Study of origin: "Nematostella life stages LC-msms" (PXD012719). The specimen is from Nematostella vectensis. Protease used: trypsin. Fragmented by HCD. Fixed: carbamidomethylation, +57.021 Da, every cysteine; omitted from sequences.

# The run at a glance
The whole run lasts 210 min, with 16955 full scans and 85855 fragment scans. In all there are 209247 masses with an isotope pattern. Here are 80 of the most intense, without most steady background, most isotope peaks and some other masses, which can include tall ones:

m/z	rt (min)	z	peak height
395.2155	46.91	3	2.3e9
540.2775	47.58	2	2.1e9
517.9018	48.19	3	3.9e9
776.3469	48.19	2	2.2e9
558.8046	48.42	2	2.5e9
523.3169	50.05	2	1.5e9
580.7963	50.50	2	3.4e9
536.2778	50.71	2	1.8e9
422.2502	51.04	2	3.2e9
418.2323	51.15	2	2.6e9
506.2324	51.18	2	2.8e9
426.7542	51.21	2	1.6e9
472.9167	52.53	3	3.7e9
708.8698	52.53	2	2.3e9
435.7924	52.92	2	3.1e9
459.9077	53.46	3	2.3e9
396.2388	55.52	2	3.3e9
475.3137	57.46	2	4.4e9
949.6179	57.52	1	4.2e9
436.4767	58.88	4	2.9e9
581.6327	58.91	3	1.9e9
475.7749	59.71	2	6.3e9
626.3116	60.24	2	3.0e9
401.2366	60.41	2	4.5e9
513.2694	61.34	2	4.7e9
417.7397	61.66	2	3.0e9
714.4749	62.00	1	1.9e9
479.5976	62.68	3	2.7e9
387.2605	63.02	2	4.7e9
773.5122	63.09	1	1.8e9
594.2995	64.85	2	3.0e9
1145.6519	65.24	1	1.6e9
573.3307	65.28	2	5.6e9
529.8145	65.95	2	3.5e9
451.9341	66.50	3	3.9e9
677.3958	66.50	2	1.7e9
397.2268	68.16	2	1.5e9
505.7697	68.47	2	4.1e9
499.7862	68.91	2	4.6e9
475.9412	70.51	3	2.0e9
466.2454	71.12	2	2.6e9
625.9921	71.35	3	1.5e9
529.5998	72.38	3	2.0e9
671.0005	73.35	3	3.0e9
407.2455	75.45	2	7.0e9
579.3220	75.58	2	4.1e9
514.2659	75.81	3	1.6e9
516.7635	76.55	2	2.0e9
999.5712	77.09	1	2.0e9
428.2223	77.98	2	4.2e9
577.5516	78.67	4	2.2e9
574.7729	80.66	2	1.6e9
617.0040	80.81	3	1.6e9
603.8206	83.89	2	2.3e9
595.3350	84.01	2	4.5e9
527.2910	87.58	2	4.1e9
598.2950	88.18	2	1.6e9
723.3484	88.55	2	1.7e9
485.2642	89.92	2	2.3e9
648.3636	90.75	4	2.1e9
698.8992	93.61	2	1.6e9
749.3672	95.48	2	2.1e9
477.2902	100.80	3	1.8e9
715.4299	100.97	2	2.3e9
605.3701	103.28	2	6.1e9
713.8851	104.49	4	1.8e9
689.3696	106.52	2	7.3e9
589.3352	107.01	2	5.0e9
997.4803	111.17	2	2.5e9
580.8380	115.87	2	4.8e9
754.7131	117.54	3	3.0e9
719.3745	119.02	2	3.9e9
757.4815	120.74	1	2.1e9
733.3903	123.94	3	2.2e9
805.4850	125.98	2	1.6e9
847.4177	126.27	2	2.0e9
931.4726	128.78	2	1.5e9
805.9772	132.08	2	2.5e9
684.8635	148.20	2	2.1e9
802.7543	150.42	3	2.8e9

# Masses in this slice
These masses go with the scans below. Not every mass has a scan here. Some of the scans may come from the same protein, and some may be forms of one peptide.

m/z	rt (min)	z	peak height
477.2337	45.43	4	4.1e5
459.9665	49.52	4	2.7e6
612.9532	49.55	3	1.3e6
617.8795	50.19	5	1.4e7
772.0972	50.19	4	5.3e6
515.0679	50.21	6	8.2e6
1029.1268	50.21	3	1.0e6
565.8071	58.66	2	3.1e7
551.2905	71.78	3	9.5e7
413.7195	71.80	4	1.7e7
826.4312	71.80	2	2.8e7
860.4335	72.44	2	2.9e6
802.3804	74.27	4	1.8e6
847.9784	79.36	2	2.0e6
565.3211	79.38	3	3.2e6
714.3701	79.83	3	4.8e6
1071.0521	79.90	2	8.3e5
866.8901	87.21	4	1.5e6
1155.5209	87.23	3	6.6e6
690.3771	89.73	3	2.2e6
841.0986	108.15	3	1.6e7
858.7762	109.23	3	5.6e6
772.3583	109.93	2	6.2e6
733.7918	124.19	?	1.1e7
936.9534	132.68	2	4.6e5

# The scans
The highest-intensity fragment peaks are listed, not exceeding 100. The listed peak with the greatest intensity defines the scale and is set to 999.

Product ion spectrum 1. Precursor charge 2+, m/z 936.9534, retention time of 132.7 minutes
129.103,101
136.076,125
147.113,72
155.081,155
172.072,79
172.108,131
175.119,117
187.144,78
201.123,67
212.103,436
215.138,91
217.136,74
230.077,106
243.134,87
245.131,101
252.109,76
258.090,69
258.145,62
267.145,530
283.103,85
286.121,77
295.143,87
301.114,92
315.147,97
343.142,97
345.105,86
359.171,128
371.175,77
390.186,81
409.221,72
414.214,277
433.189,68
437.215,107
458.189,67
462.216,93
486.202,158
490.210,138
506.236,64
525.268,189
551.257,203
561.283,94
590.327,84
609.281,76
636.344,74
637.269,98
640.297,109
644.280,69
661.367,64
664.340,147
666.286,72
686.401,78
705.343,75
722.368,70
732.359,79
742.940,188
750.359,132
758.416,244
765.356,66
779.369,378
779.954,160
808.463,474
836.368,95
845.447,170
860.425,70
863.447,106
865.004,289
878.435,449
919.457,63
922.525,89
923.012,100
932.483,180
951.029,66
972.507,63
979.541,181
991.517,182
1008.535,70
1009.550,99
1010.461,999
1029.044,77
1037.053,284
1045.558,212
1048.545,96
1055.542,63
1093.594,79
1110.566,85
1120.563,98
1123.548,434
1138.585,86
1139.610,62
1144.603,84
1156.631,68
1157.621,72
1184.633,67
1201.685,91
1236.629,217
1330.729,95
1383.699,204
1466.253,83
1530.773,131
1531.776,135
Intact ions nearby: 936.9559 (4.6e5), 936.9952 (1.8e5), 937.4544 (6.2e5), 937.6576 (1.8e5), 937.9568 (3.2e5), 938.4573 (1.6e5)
Leading candidate: GPGMFFILPCIDSYQK [very strong]
Peaks accounted for:
y1+	147.113
y4+	525.268
y5+	640.297
y8+	1010.461
y9+	1123.548
y10+	1236.629
y11+	1383.699
y12+	1530.773
b2+	155.081
b3+	212.103
b4+	343.142
b5+	490.210
b6+	637.269
b7+	750.359
b8+	863.447
y1-H2O+	129.103
y2-NH3+	258.145
b7-H2O+	732.359
b8-H2O+	845.447
a4+	315.147
a5+	462.216
a6+	609.281
a7+	722.368
internal PGM	286.121
internal LPC	371.175
internal PGMF	433.189
internal PCID	486.202
imm Y	136.076
y12+ iso1	1531.776

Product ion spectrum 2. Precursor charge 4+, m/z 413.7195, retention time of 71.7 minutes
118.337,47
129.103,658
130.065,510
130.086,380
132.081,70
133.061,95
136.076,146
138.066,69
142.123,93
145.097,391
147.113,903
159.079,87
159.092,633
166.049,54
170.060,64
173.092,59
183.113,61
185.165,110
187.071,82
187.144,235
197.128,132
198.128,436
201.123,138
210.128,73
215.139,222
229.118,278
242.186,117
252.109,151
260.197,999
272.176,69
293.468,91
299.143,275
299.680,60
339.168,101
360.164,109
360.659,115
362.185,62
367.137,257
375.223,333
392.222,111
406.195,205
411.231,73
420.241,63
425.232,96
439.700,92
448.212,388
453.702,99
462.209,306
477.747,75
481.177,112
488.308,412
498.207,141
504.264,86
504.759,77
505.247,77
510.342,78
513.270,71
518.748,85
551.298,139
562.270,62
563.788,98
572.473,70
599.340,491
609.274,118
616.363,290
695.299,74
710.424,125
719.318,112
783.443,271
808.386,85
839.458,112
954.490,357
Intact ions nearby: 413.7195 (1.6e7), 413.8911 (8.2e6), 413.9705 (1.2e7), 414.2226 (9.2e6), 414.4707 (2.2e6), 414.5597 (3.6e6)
Leading candidate: HNDNKQWLQLDLK [very strong]
Peaks accounted for:
y1+	147.113
y2+	260.197
y3+	375.223
y4+	488.308
y5+	616.363
b2+	252.109
b3+	367.137
b4+	481.177
b5+	609.274
b7++	462.209
b8++	518.748
y1-H2O+	129.103
y1-NH3+	130.086
y2-H2O+	242.186
y5-NH3+	599.340
y5-H2O++	299.680
b6-H2O+	719.318
b6-H2O++	360.164
b6-NH3++	360.659
internal LD-CO	201.123
internal LD	229.118
imm W	159.092

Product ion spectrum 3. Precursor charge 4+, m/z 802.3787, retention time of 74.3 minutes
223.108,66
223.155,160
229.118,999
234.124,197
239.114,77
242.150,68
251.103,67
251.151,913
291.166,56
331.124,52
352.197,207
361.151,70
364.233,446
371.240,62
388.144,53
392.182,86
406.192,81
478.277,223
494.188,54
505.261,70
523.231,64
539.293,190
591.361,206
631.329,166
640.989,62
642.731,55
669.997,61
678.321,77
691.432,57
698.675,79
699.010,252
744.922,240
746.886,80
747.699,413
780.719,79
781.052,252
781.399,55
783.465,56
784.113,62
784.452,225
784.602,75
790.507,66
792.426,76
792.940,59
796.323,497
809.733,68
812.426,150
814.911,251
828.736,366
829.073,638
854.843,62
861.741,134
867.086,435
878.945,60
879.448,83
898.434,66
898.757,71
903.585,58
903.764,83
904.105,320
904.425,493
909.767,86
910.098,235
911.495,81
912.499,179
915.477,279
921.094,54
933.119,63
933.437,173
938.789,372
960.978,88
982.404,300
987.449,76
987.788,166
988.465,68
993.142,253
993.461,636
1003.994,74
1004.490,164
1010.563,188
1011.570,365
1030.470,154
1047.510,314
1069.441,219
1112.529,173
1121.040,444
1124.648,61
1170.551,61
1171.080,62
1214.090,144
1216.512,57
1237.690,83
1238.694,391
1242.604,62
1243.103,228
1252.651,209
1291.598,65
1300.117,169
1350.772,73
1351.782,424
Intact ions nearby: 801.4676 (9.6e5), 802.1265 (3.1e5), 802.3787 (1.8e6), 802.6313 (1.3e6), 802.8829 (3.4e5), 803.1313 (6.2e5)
Leading candidate: VEYSQDGSVFSSYQHNGKDVIFTGNRDR via the M+1 peak [strong]
Peaks accounted for:
y9++	539.293
y14++	814.911
y15++	878.945
y17++	1003.994
y18++	1047.510
y18+++	698.675
y19++	1121.040
y19+++	747.699
y20+++	780.719
y21++	1214.090
y21+++	809.733
y22++	1242.604
y22+++	828.736
y23++	1300.117
y23+++	867.086
y24+++	909.767
b2+	229.118
b3+	392.182
y19-NH3++	1112.529
y23-NH3++	1291.598
internal SQD	331.124
internal SQDG	388.144
internal YSQD	494.188
y18+++ iso1	699.010
y20+++ iso1	781.052
y22+++ iso1	829.073
y15++ iso1	879.448
y24+++ iso1	910.098
y17++ iso1	1004.490
y22++ iso1	1243.103

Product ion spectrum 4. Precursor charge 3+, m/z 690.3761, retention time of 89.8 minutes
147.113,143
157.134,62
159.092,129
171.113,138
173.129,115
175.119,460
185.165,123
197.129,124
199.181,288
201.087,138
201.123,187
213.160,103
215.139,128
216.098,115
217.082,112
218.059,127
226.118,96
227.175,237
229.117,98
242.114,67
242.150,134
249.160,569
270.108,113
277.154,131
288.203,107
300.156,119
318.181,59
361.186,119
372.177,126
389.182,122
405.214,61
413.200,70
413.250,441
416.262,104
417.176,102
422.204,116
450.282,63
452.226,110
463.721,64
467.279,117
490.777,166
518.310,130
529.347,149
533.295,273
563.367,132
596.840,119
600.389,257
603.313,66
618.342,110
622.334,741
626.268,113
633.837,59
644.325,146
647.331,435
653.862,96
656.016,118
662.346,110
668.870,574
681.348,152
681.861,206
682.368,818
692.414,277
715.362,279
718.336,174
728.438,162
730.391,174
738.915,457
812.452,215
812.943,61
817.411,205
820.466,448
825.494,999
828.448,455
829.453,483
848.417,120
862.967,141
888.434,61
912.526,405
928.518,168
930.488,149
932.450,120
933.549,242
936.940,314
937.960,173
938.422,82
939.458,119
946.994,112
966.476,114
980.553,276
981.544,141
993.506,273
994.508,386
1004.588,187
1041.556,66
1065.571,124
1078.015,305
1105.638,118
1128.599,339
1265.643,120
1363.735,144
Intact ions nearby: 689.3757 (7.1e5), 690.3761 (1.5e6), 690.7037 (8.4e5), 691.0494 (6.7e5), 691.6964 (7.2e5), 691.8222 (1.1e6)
Leading candidate: ALKEASDIISESPQALQLR [very strong]
Peaks accounted for:
y1+	175.119
y2+	288.203
y3+	416.262
y4+	529.347
y5+	600.389
y6+	728.438
y7+	825.494
y7++	413.250
y8+	912.526
y9+	1041.556
y10+	1128.599
b7+	715.362
b8+	828.448
b13-H2O++	662.346
a2+	157.134
b8+ iso1	829.453

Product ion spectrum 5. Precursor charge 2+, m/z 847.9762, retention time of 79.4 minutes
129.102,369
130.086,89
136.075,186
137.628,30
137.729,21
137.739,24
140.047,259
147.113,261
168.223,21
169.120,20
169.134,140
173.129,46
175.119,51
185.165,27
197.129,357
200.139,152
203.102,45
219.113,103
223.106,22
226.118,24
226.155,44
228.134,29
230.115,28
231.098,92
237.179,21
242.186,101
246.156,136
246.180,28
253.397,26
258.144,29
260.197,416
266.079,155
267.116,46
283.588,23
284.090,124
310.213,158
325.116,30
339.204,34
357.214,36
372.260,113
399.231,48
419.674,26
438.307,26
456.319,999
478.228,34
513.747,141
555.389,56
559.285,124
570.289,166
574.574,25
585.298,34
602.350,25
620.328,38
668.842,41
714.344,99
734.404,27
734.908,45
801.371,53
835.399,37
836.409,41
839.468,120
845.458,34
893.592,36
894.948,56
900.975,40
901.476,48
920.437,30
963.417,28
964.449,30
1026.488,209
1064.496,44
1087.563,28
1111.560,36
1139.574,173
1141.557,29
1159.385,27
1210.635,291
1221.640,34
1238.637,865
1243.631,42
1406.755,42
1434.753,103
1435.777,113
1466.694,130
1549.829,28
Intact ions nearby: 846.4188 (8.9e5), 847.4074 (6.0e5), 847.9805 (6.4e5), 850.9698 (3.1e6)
Leading candidate: RIEGEESPGALVPVLK via the M+1 peak [very strong]
Peaks accounted for:
y1+	147.113
y2+	260.197
y4+	456.319
y5+	555.389
y9+	893.592
b3+	399.231
b5+	585.298
b6+	714.344
b7+	801.371
b9++	478.228
b10+	1026.488
b10++	513.747
b11+	1139.574
b11++	570.289
b12+	1238.637
b14+	1434.753
y1-H2O+	129.102
y1-NH3+	130.086
y2-H2O+	242.186
y4-H2O+	438.307
y14-H2O+	1406.755
internal VP-CO	169.134
internal VP	197.129
internal PGA	226.118
internal LVP	310.213
internal PGAL	339.204

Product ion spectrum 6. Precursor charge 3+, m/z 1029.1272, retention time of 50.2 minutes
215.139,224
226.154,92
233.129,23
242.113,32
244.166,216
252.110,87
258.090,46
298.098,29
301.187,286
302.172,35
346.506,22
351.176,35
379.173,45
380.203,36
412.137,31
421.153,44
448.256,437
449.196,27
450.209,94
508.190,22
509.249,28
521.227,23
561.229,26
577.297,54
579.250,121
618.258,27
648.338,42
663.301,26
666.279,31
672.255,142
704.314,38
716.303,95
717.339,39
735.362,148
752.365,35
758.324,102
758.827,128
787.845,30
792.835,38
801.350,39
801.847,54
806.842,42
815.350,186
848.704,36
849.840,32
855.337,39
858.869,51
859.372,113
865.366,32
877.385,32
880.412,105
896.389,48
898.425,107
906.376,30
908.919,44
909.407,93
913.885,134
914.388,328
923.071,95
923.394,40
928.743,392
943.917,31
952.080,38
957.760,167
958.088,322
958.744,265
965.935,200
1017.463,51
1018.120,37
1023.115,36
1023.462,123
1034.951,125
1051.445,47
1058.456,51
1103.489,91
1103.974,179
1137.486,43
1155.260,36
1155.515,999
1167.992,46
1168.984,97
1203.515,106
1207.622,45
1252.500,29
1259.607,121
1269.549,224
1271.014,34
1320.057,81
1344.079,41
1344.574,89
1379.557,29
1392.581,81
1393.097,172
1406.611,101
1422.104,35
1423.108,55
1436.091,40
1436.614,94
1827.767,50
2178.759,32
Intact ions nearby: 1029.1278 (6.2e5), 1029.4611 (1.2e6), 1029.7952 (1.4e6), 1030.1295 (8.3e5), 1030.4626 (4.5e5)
Leading candidate: TLSPGSHAEHGGKPYCHNPCYSAEFGPK [very strong]
Peaks accounted for:
y2+	244.166
y3+	301.187
y4+	448.256
y5+	577.297
y6+	648.338
y7+	735.362
y8+	898.425
y9+	1058.456
y10+	1155.515
y11+	1269.549
y12+	1406.611
y14++	865.366
y15++	913.885
y18++	1034.951
y19++	1103.489
y20++	1167.992
y21++	1203.515
y24++	1344.079
y25++	1392.581
y25+++	928.743
b2+	215.139
b3+	302.172
b9+	880.412
b10+	1017.463
b10++	509.249
b13+	1259.607
b17++	908.919
b18++	965.935
b25++	1393.097
y2-H2O+	226.154
y9-NH3++	521.227
y10-H2O+	1137.486
prec-H2O+++	1023.115
prec-NH3+++	1023.462
internal SPG	242.113
internal HN	252.110
internal PC	258.090
internal CH	298.098
internal PGSH	379.173
internal HGGK	380.203
internal CHN	412.137
internal PYC	421.153
internal PGSHA	450.209
internal PGSHAE	579.250
internal PYCHN	672.255
y24++ iso1	1344.574

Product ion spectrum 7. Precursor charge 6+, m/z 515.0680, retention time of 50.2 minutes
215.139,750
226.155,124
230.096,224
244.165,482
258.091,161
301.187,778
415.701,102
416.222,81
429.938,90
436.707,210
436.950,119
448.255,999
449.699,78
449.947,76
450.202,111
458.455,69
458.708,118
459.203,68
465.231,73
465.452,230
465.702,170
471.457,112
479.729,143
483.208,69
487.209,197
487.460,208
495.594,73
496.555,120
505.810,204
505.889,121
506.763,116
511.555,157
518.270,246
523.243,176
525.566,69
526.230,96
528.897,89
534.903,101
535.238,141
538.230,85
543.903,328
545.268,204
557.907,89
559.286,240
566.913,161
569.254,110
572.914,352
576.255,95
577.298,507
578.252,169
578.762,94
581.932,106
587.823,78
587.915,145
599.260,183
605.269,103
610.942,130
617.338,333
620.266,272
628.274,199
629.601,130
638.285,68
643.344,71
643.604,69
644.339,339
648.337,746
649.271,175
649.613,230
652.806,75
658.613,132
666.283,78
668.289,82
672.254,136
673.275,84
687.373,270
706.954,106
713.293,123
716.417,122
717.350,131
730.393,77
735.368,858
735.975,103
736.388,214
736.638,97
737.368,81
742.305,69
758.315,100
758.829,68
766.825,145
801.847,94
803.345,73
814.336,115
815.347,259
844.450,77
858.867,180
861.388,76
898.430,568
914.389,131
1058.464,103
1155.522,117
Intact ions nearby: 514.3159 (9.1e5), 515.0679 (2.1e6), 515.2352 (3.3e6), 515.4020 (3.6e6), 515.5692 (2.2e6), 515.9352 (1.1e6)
Same neutral mass as scan 6, at another charge and at about the same time. The peaks in common include scan 6's y3+, y4+, y5+, y6+, y7+, y8+, y9+ and y10+.
Leading candidate: TLSPGSHAEHGGKPYCHNPCYSAEFGPK [strong]
Peaks accounted for:
y2+	244.165
y3+	301.187
y4+	448.255
y5+	577.298
y6+	648.337
y7+	735.368
y8+	898.430
y9+	1058.464
y10+	1155.522
b2+	215.139
y2-H2O+	226.155
y5-H2O+	559.286
y7-H2O+	717.350
y10-H2O++	569.254
internal PYCHN	672.254

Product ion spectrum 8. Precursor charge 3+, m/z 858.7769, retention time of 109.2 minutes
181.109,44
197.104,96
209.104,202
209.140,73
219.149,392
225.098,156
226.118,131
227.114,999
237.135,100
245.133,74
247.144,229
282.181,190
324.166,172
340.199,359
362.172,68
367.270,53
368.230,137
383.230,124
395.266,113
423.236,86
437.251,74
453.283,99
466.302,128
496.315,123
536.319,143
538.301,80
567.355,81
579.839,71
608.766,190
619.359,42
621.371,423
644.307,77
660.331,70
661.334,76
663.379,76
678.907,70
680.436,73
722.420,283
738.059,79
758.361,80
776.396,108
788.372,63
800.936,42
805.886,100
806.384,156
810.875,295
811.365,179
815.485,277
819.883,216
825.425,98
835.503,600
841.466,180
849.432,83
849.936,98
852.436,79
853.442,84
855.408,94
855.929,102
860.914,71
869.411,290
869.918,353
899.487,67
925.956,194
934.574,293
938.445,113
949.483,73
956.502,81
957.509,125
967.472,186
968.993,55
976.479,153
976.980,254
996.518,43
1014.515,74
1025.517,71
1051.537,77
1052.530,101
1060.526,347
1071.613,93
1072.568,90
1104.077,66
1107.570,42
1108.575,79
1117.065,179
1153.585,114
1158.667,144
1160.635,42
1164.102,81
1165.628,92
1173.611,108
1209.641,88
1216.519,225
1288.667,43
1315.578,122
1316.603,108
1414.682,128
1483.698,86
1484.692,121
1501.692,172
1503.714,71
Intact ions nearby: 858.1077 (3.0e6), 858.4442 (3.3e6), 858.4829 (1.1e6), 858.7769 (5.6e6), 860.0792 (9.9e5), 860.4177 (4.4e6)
Leading candidate: unidentified

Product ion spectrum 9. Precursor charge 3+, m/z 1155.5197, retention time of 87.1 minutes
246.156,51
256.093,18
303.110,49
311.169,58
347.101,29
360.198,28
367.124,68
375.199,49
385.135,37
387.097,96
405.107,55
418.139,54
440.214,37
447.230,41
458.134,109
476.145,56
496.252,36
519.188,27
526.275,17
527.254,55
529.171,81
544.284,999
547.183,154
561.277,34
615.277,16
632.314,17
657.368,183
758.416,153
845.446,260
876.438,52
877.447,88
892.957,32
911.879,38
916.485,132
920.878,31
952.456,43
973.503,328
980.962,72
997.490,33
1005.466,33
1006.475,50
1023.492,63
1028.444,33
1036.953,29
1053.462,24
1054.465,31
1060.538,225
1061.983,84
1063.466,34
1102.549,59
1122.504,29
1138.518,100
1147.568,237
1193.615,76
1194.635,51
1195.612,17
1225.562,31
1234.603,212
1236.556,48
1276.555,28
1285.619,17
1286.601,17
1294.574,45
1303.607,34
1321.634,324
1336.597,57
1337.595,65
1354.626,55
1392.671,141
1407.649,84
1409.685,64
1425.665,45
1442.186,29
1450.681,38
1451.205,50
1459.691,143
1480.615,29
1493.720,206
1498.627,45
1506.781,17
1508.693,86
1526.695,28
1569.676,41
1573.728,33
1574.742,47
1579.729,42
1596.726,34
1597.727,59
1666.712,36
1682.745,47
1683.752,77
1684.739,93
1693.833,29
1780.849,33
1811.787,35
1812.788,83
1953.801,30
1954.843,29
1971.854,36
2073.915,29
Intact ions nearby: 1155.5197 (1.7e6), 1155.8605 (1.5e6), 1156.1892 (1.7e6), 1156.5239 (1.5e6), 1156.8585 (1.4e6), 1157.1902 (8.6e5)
Leading candidate: EDCAAPLGMTDHSIADSSITASSSSGASTLPSQGR [very strong]
Peaks accounted for:
y3+	360.198
y4+	447.230
y5+	544.284
y6+	657.368
y7+	758.416
y8+	845.446
y9+	916.485
y10+	973.503
y11+	1060.538
y12+	1147.568
y13+	1234.603
y14+	1321.634
y15+	1392.671
y16+	1493.720
y18+	1693.833
y28++	1354.626
y30++	1459.691
b3+	405.107
b4+	476.145
b5+	547.183
b14+	1498.627
b15+	1569.676
b19+	1971.854
b20++	1036.953
y5-H2O+	526.275
y5-NH3+	527.254
y30-H2O++	1450.681
b3-H2O+	387.097
b4-H2O+	458.134
b5-H2O+	529.171
b14-H2O+	1480.615
b18-H2O++	920.878
b21-H2O++	1063.466
a5+	519.188
internal CAA	303.110
internal DCA	347.101
internal DCAA	418.139
internal PLGMTD	615.277

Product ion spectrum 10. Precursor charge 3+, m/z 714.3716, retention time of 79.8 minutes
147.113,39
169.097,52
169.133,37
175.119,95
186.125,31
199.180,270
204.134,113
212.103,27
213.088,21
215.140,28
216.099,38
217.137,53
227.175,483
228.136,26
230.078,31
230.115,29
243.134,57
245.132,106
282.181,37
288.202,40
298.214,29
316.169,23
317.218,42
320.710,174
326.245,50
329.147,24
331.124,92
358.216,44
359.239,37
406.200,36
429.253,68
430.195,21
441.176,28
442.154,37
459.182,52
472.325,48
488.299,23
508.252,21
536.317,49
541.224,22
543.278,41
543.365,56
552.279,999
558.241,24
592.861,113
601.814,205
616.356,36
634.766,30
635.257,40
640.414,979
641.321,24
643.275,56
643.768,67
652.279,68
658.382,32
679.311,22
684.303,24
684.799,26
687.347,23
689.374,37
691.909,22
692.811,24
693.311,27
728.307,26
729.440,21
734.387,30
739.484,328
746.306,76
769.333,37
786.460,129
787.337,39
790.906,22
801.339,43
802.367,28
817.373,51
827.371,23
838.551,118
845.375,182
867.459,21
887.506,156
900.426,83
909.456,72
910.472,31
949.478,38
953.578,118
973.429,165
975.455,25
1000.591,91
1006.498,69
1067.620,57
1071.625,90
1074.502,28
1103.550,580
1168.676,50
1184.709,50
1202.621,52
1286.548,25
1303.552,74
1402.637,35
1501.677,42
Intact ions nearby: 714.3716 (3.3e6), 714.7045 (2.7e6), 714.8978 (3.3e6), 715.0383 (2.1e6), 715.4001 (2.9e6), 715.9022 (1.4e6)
Leading candidate: GNDDRSTVQTNDVVPAIIAR [very strong]
Peaks accounted for:
y1+	175.119
y3+	359.239
y4+	472.325
y5+	543.365
y6+	640.414
y6++	320.710
y7+	739.484
y8+	838.551
y9+	953.578
y10+	1067.620
y11+	1168.676
b7+	746.306
b8+	845.375
b9+	973.429
b12+	1303.552
b12++	652.279
b14+	1501.677
b8-H2O+	827.371
b12-H2O++	643.275
b12-NH3++	643.768
b13-H2O++	692.811
internal PAI	282.181
internal AII	298.214
internal NDV	329.147
internal TND	331.124
internal TNDV	430.195
internal QTND	459.182
b13-H2O++ iso1	693.311

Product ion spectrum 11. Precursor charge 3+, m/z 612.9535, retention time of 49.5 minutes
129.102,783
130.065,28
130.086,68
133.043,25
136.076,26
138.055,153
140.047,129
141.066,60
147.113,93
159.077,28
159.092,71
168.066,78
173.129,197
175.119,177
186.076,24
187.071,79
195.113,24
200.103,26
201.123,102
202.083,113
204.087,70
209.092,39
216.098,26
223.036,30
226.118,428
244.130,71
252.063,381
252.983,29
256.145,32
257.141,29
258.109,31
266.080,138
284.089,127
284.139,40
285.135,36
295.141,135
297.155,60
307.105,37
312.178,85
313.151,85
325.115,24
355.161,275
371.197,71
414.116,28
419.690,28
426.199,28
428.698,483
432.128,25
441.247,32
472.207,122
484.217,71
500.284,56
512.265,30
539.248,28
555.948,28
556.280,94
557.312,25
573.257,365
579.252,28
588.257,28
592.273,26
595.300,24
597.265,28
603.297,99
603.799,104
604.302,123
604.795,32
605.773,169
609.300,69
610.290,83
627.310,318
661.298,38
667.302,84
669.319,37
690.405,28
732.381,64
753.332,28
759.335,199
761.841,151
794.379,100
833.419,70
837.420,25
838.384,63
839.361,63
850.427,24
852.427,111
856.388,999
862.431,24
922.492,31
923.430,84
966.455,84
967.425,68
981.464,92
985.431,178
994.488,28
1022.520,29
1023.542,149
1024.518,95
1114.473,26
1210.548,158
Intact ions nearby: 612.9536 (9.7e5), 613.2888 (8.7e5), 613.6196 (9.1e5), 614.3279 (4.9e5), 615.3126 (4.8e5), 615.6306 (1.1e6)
Leading candidate: ADKPSQPQEPWTCHR [very strong]
Peaks accounted for:
y1+	175.119
y2+	312.178
y3+	472.207
y4+	573.257
y5+	759.335
y6+	856.388
y6++	428.698
y7+	985.431
y9+	1210.548
y9++	605.773
y12++	761.841
b2+	187.071
b6+	627.310
b8+	852.427
b9+	981.464
y6-H2O+	838.384
y6-NH3+	839.361
y6-H2O++	419.690
y7-H2O+	967.425
y7-H2O++	484.217
y9-NH3++	597.265
y12-NH3++	753.332
b3-H2O+	297.155
b6-H2O+	609.300
a2+	159.077
internal SQ	216.098
internal QP	226.118
internal DK	244.130
internal PW-CO	256.145
internal QE	258.109
internal PW	284.139
internal PSQ-H2O	295.141
internal PSQ	313.151
internal PQE	355.161
internal KPSQ	441.247
internal PSQPQE	667.302
imm C(cam)	133.043
imm W	159.092

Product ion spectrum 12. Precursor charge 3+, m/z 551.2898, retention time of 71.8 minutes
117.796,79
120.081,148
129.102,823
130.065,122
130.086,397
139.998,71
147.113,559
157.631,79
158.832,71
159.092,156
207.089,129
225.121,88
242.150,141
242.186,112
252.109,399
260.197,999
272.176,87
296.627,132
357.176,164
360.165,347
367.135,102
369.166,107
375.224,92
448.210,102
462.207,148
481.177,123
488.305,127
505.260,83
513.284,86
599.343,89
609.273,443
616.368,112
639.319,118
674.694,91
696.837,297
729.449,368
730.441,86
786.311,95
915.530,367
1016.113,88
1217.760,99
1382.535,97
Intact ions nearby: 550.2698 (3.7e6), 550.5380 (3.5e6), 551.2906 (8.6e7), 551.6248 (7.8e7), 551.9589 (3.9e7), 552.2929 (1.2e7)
The same neutral mass as scan 2, at another charge and at about the same time. Shared peaks include scan 2's b4+, b5+, b7++, y1+, y2+, y3+, y4+ and y5+.
Leading candidate: HNDNKQWLQLDLK [very strong]
Peaks accounted for:
y1+	147.113
y2+	260.197
y3+	375.224
y4+	488.305
y5+	616.368
y6+	729.449
y7+	915.530
b2+	252.109
b3+	367.135
b4+	481.177
b5+	609.273
b6++	369.166
b7++	462.207
b10++	639.319
b11++	696.837
y1-H2O+	129.102
y1-NH3+	130.086
y2-H2O+	242.186
y5-NH3+	599.343
y8-H2O++	513.284
b5-NH3++	296.627
b6-H2O++	360.165
internal LQ	242.150
internal QLD	357.176
imm W	159.092

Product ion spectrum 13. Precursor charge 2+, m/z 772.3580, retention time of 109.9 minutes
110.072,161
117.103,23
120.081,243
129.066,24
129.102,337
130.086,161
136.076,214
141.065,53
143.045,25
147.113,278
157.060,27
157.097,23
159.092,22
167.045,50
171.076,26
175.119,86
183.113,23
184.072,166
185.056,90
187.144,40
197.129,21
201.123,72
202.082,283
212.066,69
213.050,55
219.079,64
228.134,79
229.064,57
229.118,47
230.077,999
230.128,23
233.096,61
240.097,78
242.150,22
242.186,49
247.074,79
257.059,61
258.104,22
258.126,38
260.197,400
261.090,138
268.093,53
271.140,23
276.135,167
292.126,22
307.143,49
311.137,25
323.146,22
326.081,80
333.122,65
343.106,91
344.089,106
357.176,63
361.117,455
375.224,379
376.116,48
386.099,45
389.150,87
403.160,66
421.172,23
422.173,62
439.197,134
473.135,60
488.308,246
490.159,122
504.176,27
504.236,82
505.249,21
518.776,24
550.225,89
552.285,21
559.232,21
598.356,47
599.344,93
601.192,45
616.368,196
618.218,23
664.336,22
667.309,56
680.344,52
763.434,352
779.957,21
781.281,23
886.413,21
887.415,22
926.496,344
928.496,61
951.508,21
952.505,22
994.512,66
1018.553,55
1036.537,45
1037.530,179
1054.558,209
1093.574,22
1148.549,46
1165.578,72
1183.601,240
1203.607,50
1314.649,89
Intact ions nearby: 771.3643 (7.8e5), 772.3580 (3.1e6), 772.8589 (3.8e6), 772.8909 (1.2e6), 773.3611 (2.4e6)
Leading candidate: NDMEQYFQIDLK [very strong]
Peaks accounted for:
y1+	147.113
y2+	260.197
y3+	375.224
y4+	488.308
y5+	616.368
y6+	763.434
y7+	926.496
y8+	1054.558
y9+	1183.601
y10+	1314.649
b2+	230.077
b3+	361.117
b4+	490.159
b5+	618.218
b6+	781.281
y1-H2O+	129.102
y1-NH3+	130.086
y2-H2O+	242.186
y5-H2O+	598.356
y5-NH3+	599.344
y8-H2O+	1036.537
y8-NH3+	1037.530
y8-H2O++	518.776
y9-H2O+	1165.578
b2-H2O+	212.066
b2-NH3+	213.050
b3-H2O+	343.106
b3-NH3+	344.089
b4-NH3+	473.135
b5-NH3+	601.192
a2+	202.082
a3+	333.122
internal ID-CO	201.123
internal DM-CO	219.079
internal ID	229.118
internal ME-CO	233.096
internal QI	242.150
internal DM	247.074
internal ME	261.090
internal FQ	276.135
internal YF	311.137
internal QID	357.176
internal DME	376.116
internal MEQ	389.150
internal EQY-H2O	403.160
internal EQY	421.172
internal QYF	439.197
internal DMEQ	504.176
internal YFQI	552.285
imm F	120.081
imm Y	136.076

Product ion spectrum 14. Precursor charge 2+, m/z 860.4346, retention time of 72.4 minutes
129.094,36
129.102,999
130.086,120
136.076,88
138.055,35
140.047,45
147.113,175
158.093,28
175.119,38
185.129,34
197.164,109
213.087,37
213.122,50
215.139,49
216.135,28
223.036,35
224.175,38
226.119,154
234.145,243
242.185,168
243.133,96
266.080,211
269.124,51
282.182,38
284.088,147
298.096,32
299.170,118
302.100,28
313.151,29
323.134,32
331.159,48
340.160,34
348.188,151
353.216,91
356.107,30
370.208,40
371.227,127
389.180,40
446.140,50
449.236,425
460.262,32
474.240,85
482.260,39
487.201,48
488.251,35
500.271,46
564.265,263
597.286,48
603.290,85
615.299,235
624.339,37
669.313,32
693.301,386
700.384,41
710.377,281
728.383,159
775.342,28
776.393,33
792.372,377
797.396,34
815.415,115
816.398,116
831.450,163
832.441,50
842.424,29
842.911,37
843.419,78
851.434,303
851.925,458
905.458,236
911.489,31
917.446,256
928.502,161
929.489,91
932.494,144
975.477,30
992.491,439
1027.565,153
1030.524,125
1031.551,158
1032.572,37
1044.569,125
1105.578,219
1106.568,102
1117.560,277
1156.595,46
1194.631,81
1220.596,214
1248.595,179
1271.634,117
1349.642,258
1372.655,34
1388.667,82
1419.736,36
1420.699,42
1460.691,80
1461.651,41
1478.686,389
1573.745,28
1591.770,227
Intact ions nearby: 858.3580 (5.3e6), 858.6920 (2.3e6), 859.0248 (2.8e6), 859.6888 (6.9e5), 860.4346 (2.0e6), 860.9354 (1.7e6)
Leading candidate: IANATMSITNVENANR via the M+1 peak [strong]
Peaks accounted for:
y1+	175.119
y4+	474.240
y5+	603.290
y7+	816.398
y8+	917.446
y9+	1030.524
y10+	1117.560
y11+	1248.595
y12+	1349.642
y13+	1420.699
b2+	185.129
b3+	299.170
b4+	370.208
y1-NH3+	158.093

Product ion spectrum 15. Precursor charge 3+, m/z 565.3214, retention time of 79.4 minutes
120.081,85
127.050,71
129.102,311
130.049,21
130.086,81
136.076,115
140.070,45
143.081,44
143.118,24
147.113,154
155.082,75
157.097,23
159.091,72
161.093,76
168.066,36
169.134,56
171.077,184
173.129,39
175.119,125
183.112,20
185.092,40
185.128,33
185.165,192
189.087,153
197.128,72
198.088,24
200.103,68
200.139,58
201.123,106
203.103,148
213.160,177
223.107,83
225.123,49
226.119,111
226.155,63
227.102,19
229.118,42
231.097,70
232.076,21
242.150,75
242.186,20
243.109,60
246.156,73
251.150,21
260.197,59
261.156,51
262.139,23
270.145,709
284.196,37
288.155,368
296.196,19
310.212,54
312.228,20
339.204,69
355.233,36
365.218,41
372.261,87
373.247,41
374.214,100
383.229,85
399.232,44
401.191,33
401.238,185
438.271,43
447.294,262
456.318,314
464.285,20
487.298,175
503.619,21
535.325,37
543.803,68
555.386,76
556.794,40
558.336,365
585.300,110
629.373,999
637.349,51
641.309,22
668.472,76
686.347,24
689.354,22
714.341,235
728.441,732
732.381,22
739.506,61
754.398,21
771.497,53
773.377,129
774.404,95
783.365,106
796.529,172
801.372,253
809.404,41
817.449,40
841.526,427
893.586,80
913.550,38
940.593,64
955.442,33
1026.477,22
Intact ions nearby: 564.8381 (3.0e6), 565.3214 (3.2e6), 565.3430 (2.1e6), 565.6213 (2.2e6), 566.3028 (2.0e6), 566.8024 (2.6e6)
Leading candidate: RIEGEESPGALVPVLK [very strong]
Peaks accounted for:
y1+	147.113
y2+	260.197
y4+	456.318
y5+	555.386
y6+	668.472
y7+	739.506
y8+	796.529
y9+	893.586
y9++	447.294
b3+	399.232
b5+	585.300
b6+	714.341
b7+	801.372
b7++	401.191
b9+	955.442
b10+	1026.477
y1-H2O+	129.102
y1-NH3+	130.086
y2-H2O+	242.186
b7-H2O+	783.365
a6+	686.347
a7+	773.377
internal PGA	226.119
internal GAL	242.150
internal ALV	284.196
internal VPV	296.196
internal LVP	310.212
internal PGAL	339.204
internal PGALV	438.271
internal PGALVP	535.325

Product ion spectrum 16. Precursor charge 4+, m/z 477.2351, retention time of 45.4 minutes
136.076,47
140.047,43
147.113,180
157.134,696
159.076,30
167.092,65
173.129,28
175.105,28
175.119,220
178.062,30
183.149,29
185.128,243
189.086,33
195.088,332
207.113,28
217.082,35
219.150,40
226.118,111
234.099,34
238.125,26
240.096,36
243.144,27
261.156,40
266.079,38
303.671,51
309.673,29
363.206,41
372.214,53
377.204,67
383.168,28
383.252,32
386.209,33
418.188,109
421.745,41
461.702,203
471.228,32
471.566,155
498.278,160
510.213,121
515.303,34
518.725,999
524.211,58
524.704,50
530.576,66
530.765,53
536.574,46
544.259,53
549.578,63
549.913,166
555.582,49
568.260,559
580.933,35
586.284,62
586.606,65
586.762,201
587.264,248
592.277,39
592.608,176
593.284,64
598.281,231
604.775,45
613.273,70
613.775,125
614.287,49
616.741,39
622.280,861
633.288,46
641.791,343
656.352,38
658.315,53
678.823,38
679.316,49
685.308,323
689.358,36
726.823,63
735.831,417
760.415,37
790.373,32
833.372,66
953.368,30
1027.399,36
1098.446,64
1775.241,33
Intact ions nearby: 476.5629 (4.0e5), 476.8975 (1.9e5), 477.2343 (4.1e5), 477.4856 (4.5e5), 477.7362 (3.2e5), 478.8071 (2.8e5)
Leading candidate: LKGHTSFVNSCCPSRR [very strong]
Peaks accounted for:
y1+	175.119
y4+	515.303
y6++	418.188
y7++	461.702
y8++	518.725
y9++	568.260
y10++	641.791
y11++	685.308
y12++	735.831
y13+++	536.574
y14+++	555.582
y15+++	598.281
b7++	386.209
y4-NH3+	498.278
y5-NH3+	658.315
y8-NH3++	510.213
y12-H2O++	726.823
b6-H2O++	303.671
b7-H2O++	377.204
internal GH-CO	167.092
internal TS	189.086
internal GH	195.088
internal GHTS	383.168

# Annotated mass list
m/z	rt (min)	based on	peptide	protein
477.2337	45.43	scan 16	LKGHTSFVNSCCPSRR	U5 small nuclear ribonucleoprotein 40 kDa protein (A7RQB4)
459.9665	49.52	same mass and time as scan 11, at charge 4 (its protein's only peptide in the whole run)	ADKPSQPQEPWTCHR	Protein wntless (A7S129) (rests on one peptide)
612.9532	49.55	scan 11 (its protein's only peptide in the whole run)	ADKPSQPQEPWTCHR	Protein wntless (A7S129) (rests on one peptide)
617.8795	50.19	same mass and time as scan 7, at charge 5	TLSPGSHAEHGGKPYCHNPCYSAEFGPK	LIM zinc-binding domain-containing protein (A7SUJ7)
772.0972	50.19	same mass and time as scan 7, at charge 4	TLSPGSHAEHGGKPYCHNPCYSAEFGPK	LIM zinc-binding domain-containing protein (A7SUJ7)
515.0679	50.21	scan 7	TLSPGSHAEHGGKPYCHNPCYSAEFGPK	LIM zinc-binding domain-containing protein (A7SUJ7)
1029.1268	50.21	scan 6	TLSPGSHAEHGGKPYCHNPCYSAEFGPK	LIM zinc-binding domain-containing protein (A7SUJ7)
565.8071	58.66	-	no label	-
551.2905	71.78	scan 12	HNDNKQWLQLDLK	F5/8 type C domain-containing protein (A7SSH2)
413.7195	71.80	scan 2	HNDNKQWLQLDLK	F5/8 type C domain-containing protein (A7SSH2)
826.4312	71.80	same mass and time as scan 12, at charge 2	HNDNKQWLQLDLK	F5/8 type C domain-containing protein (A7SSH2)
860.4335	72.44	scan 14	IANATMSITNVENANR via the M+1 peak	Band 7 domain-containing protein (A7RZ14)
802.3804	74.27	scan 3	VEYSQDGSVFSSYQHNGKDVIFTGNRDR via the M+1 peak	F5/8 type C domain-containing protein (A7SSH2)
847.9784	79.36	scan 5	RIEGEESPGALVPVLK via the M+1 peak	U5 small nuclear ribonucleoprotein 40 kDa protein (A7RQB4)
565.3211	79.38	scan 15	RIEGEESPGALVPVLK	U5 small nuclear ribonucleoprotein 40 kDa protein (A7RQB4)
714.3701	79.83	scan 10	GNDDRSTVQTNDVVPAIIAR	F5/8 type C domain-containing protein (A7SSH2)
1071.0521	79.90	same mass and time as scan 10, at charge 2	GNDDRSTVQTNDVVPAIIAR	F5/8 type C domain-containing protein (A7SSH2)
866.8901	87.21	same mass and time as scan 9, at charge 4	EDCAAPLGMTDHSIADSSITASSSSGASTLPSQGR	F5/8 type C domain-containing protein (A7SSH2)
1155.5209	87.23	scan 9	EDCAAPLGMTDHSIADSSITASSSSGASTLPSQGR	F5/8 type C domain-containing protein (A7SSH2)
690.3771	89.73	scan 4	ALKEASDIISESPQALQLR	Band 7 domain-containing protein (A7RZ14)
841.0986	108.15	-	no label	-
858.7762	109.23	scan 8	no label	-
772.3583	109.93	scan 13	NDMEQYFQIDLK	F5/8 type C domain-containing protein (A7SSH2)
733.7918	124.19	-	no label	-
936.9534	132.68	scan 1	GPGMFFILPCIDSYQK	Band 7 domain-containing protein (A7RZ14)

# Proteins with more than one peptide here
- Scans 1, 4 and 14: 3 peptides of Band 7 domain-containing protein (NEMVEDRAFT_v1g98373, A7RZ14). These scans cover residues 51-66, 99-114 and 205-223 of its 262 residues.
- Scans 2, 3, 9, 10, 12 and 13: 5 peptides of F5/8 type C domain-containing protein (NEMVEDRAFT_v1g129973, A7SSH2). These scans cover residues 3-22, 50-84, 102-113, 426-438 and 463-490 of its 527 residues.
- Scans 5, 15 and 16: 2 peptides of U5 small nuclear ribonucleoprotein 40 kDa protein (NEMVEDRAFT_v1g239937, A7RQB4). These scans cover residues 6-21 and 139-154 of its 350 residues.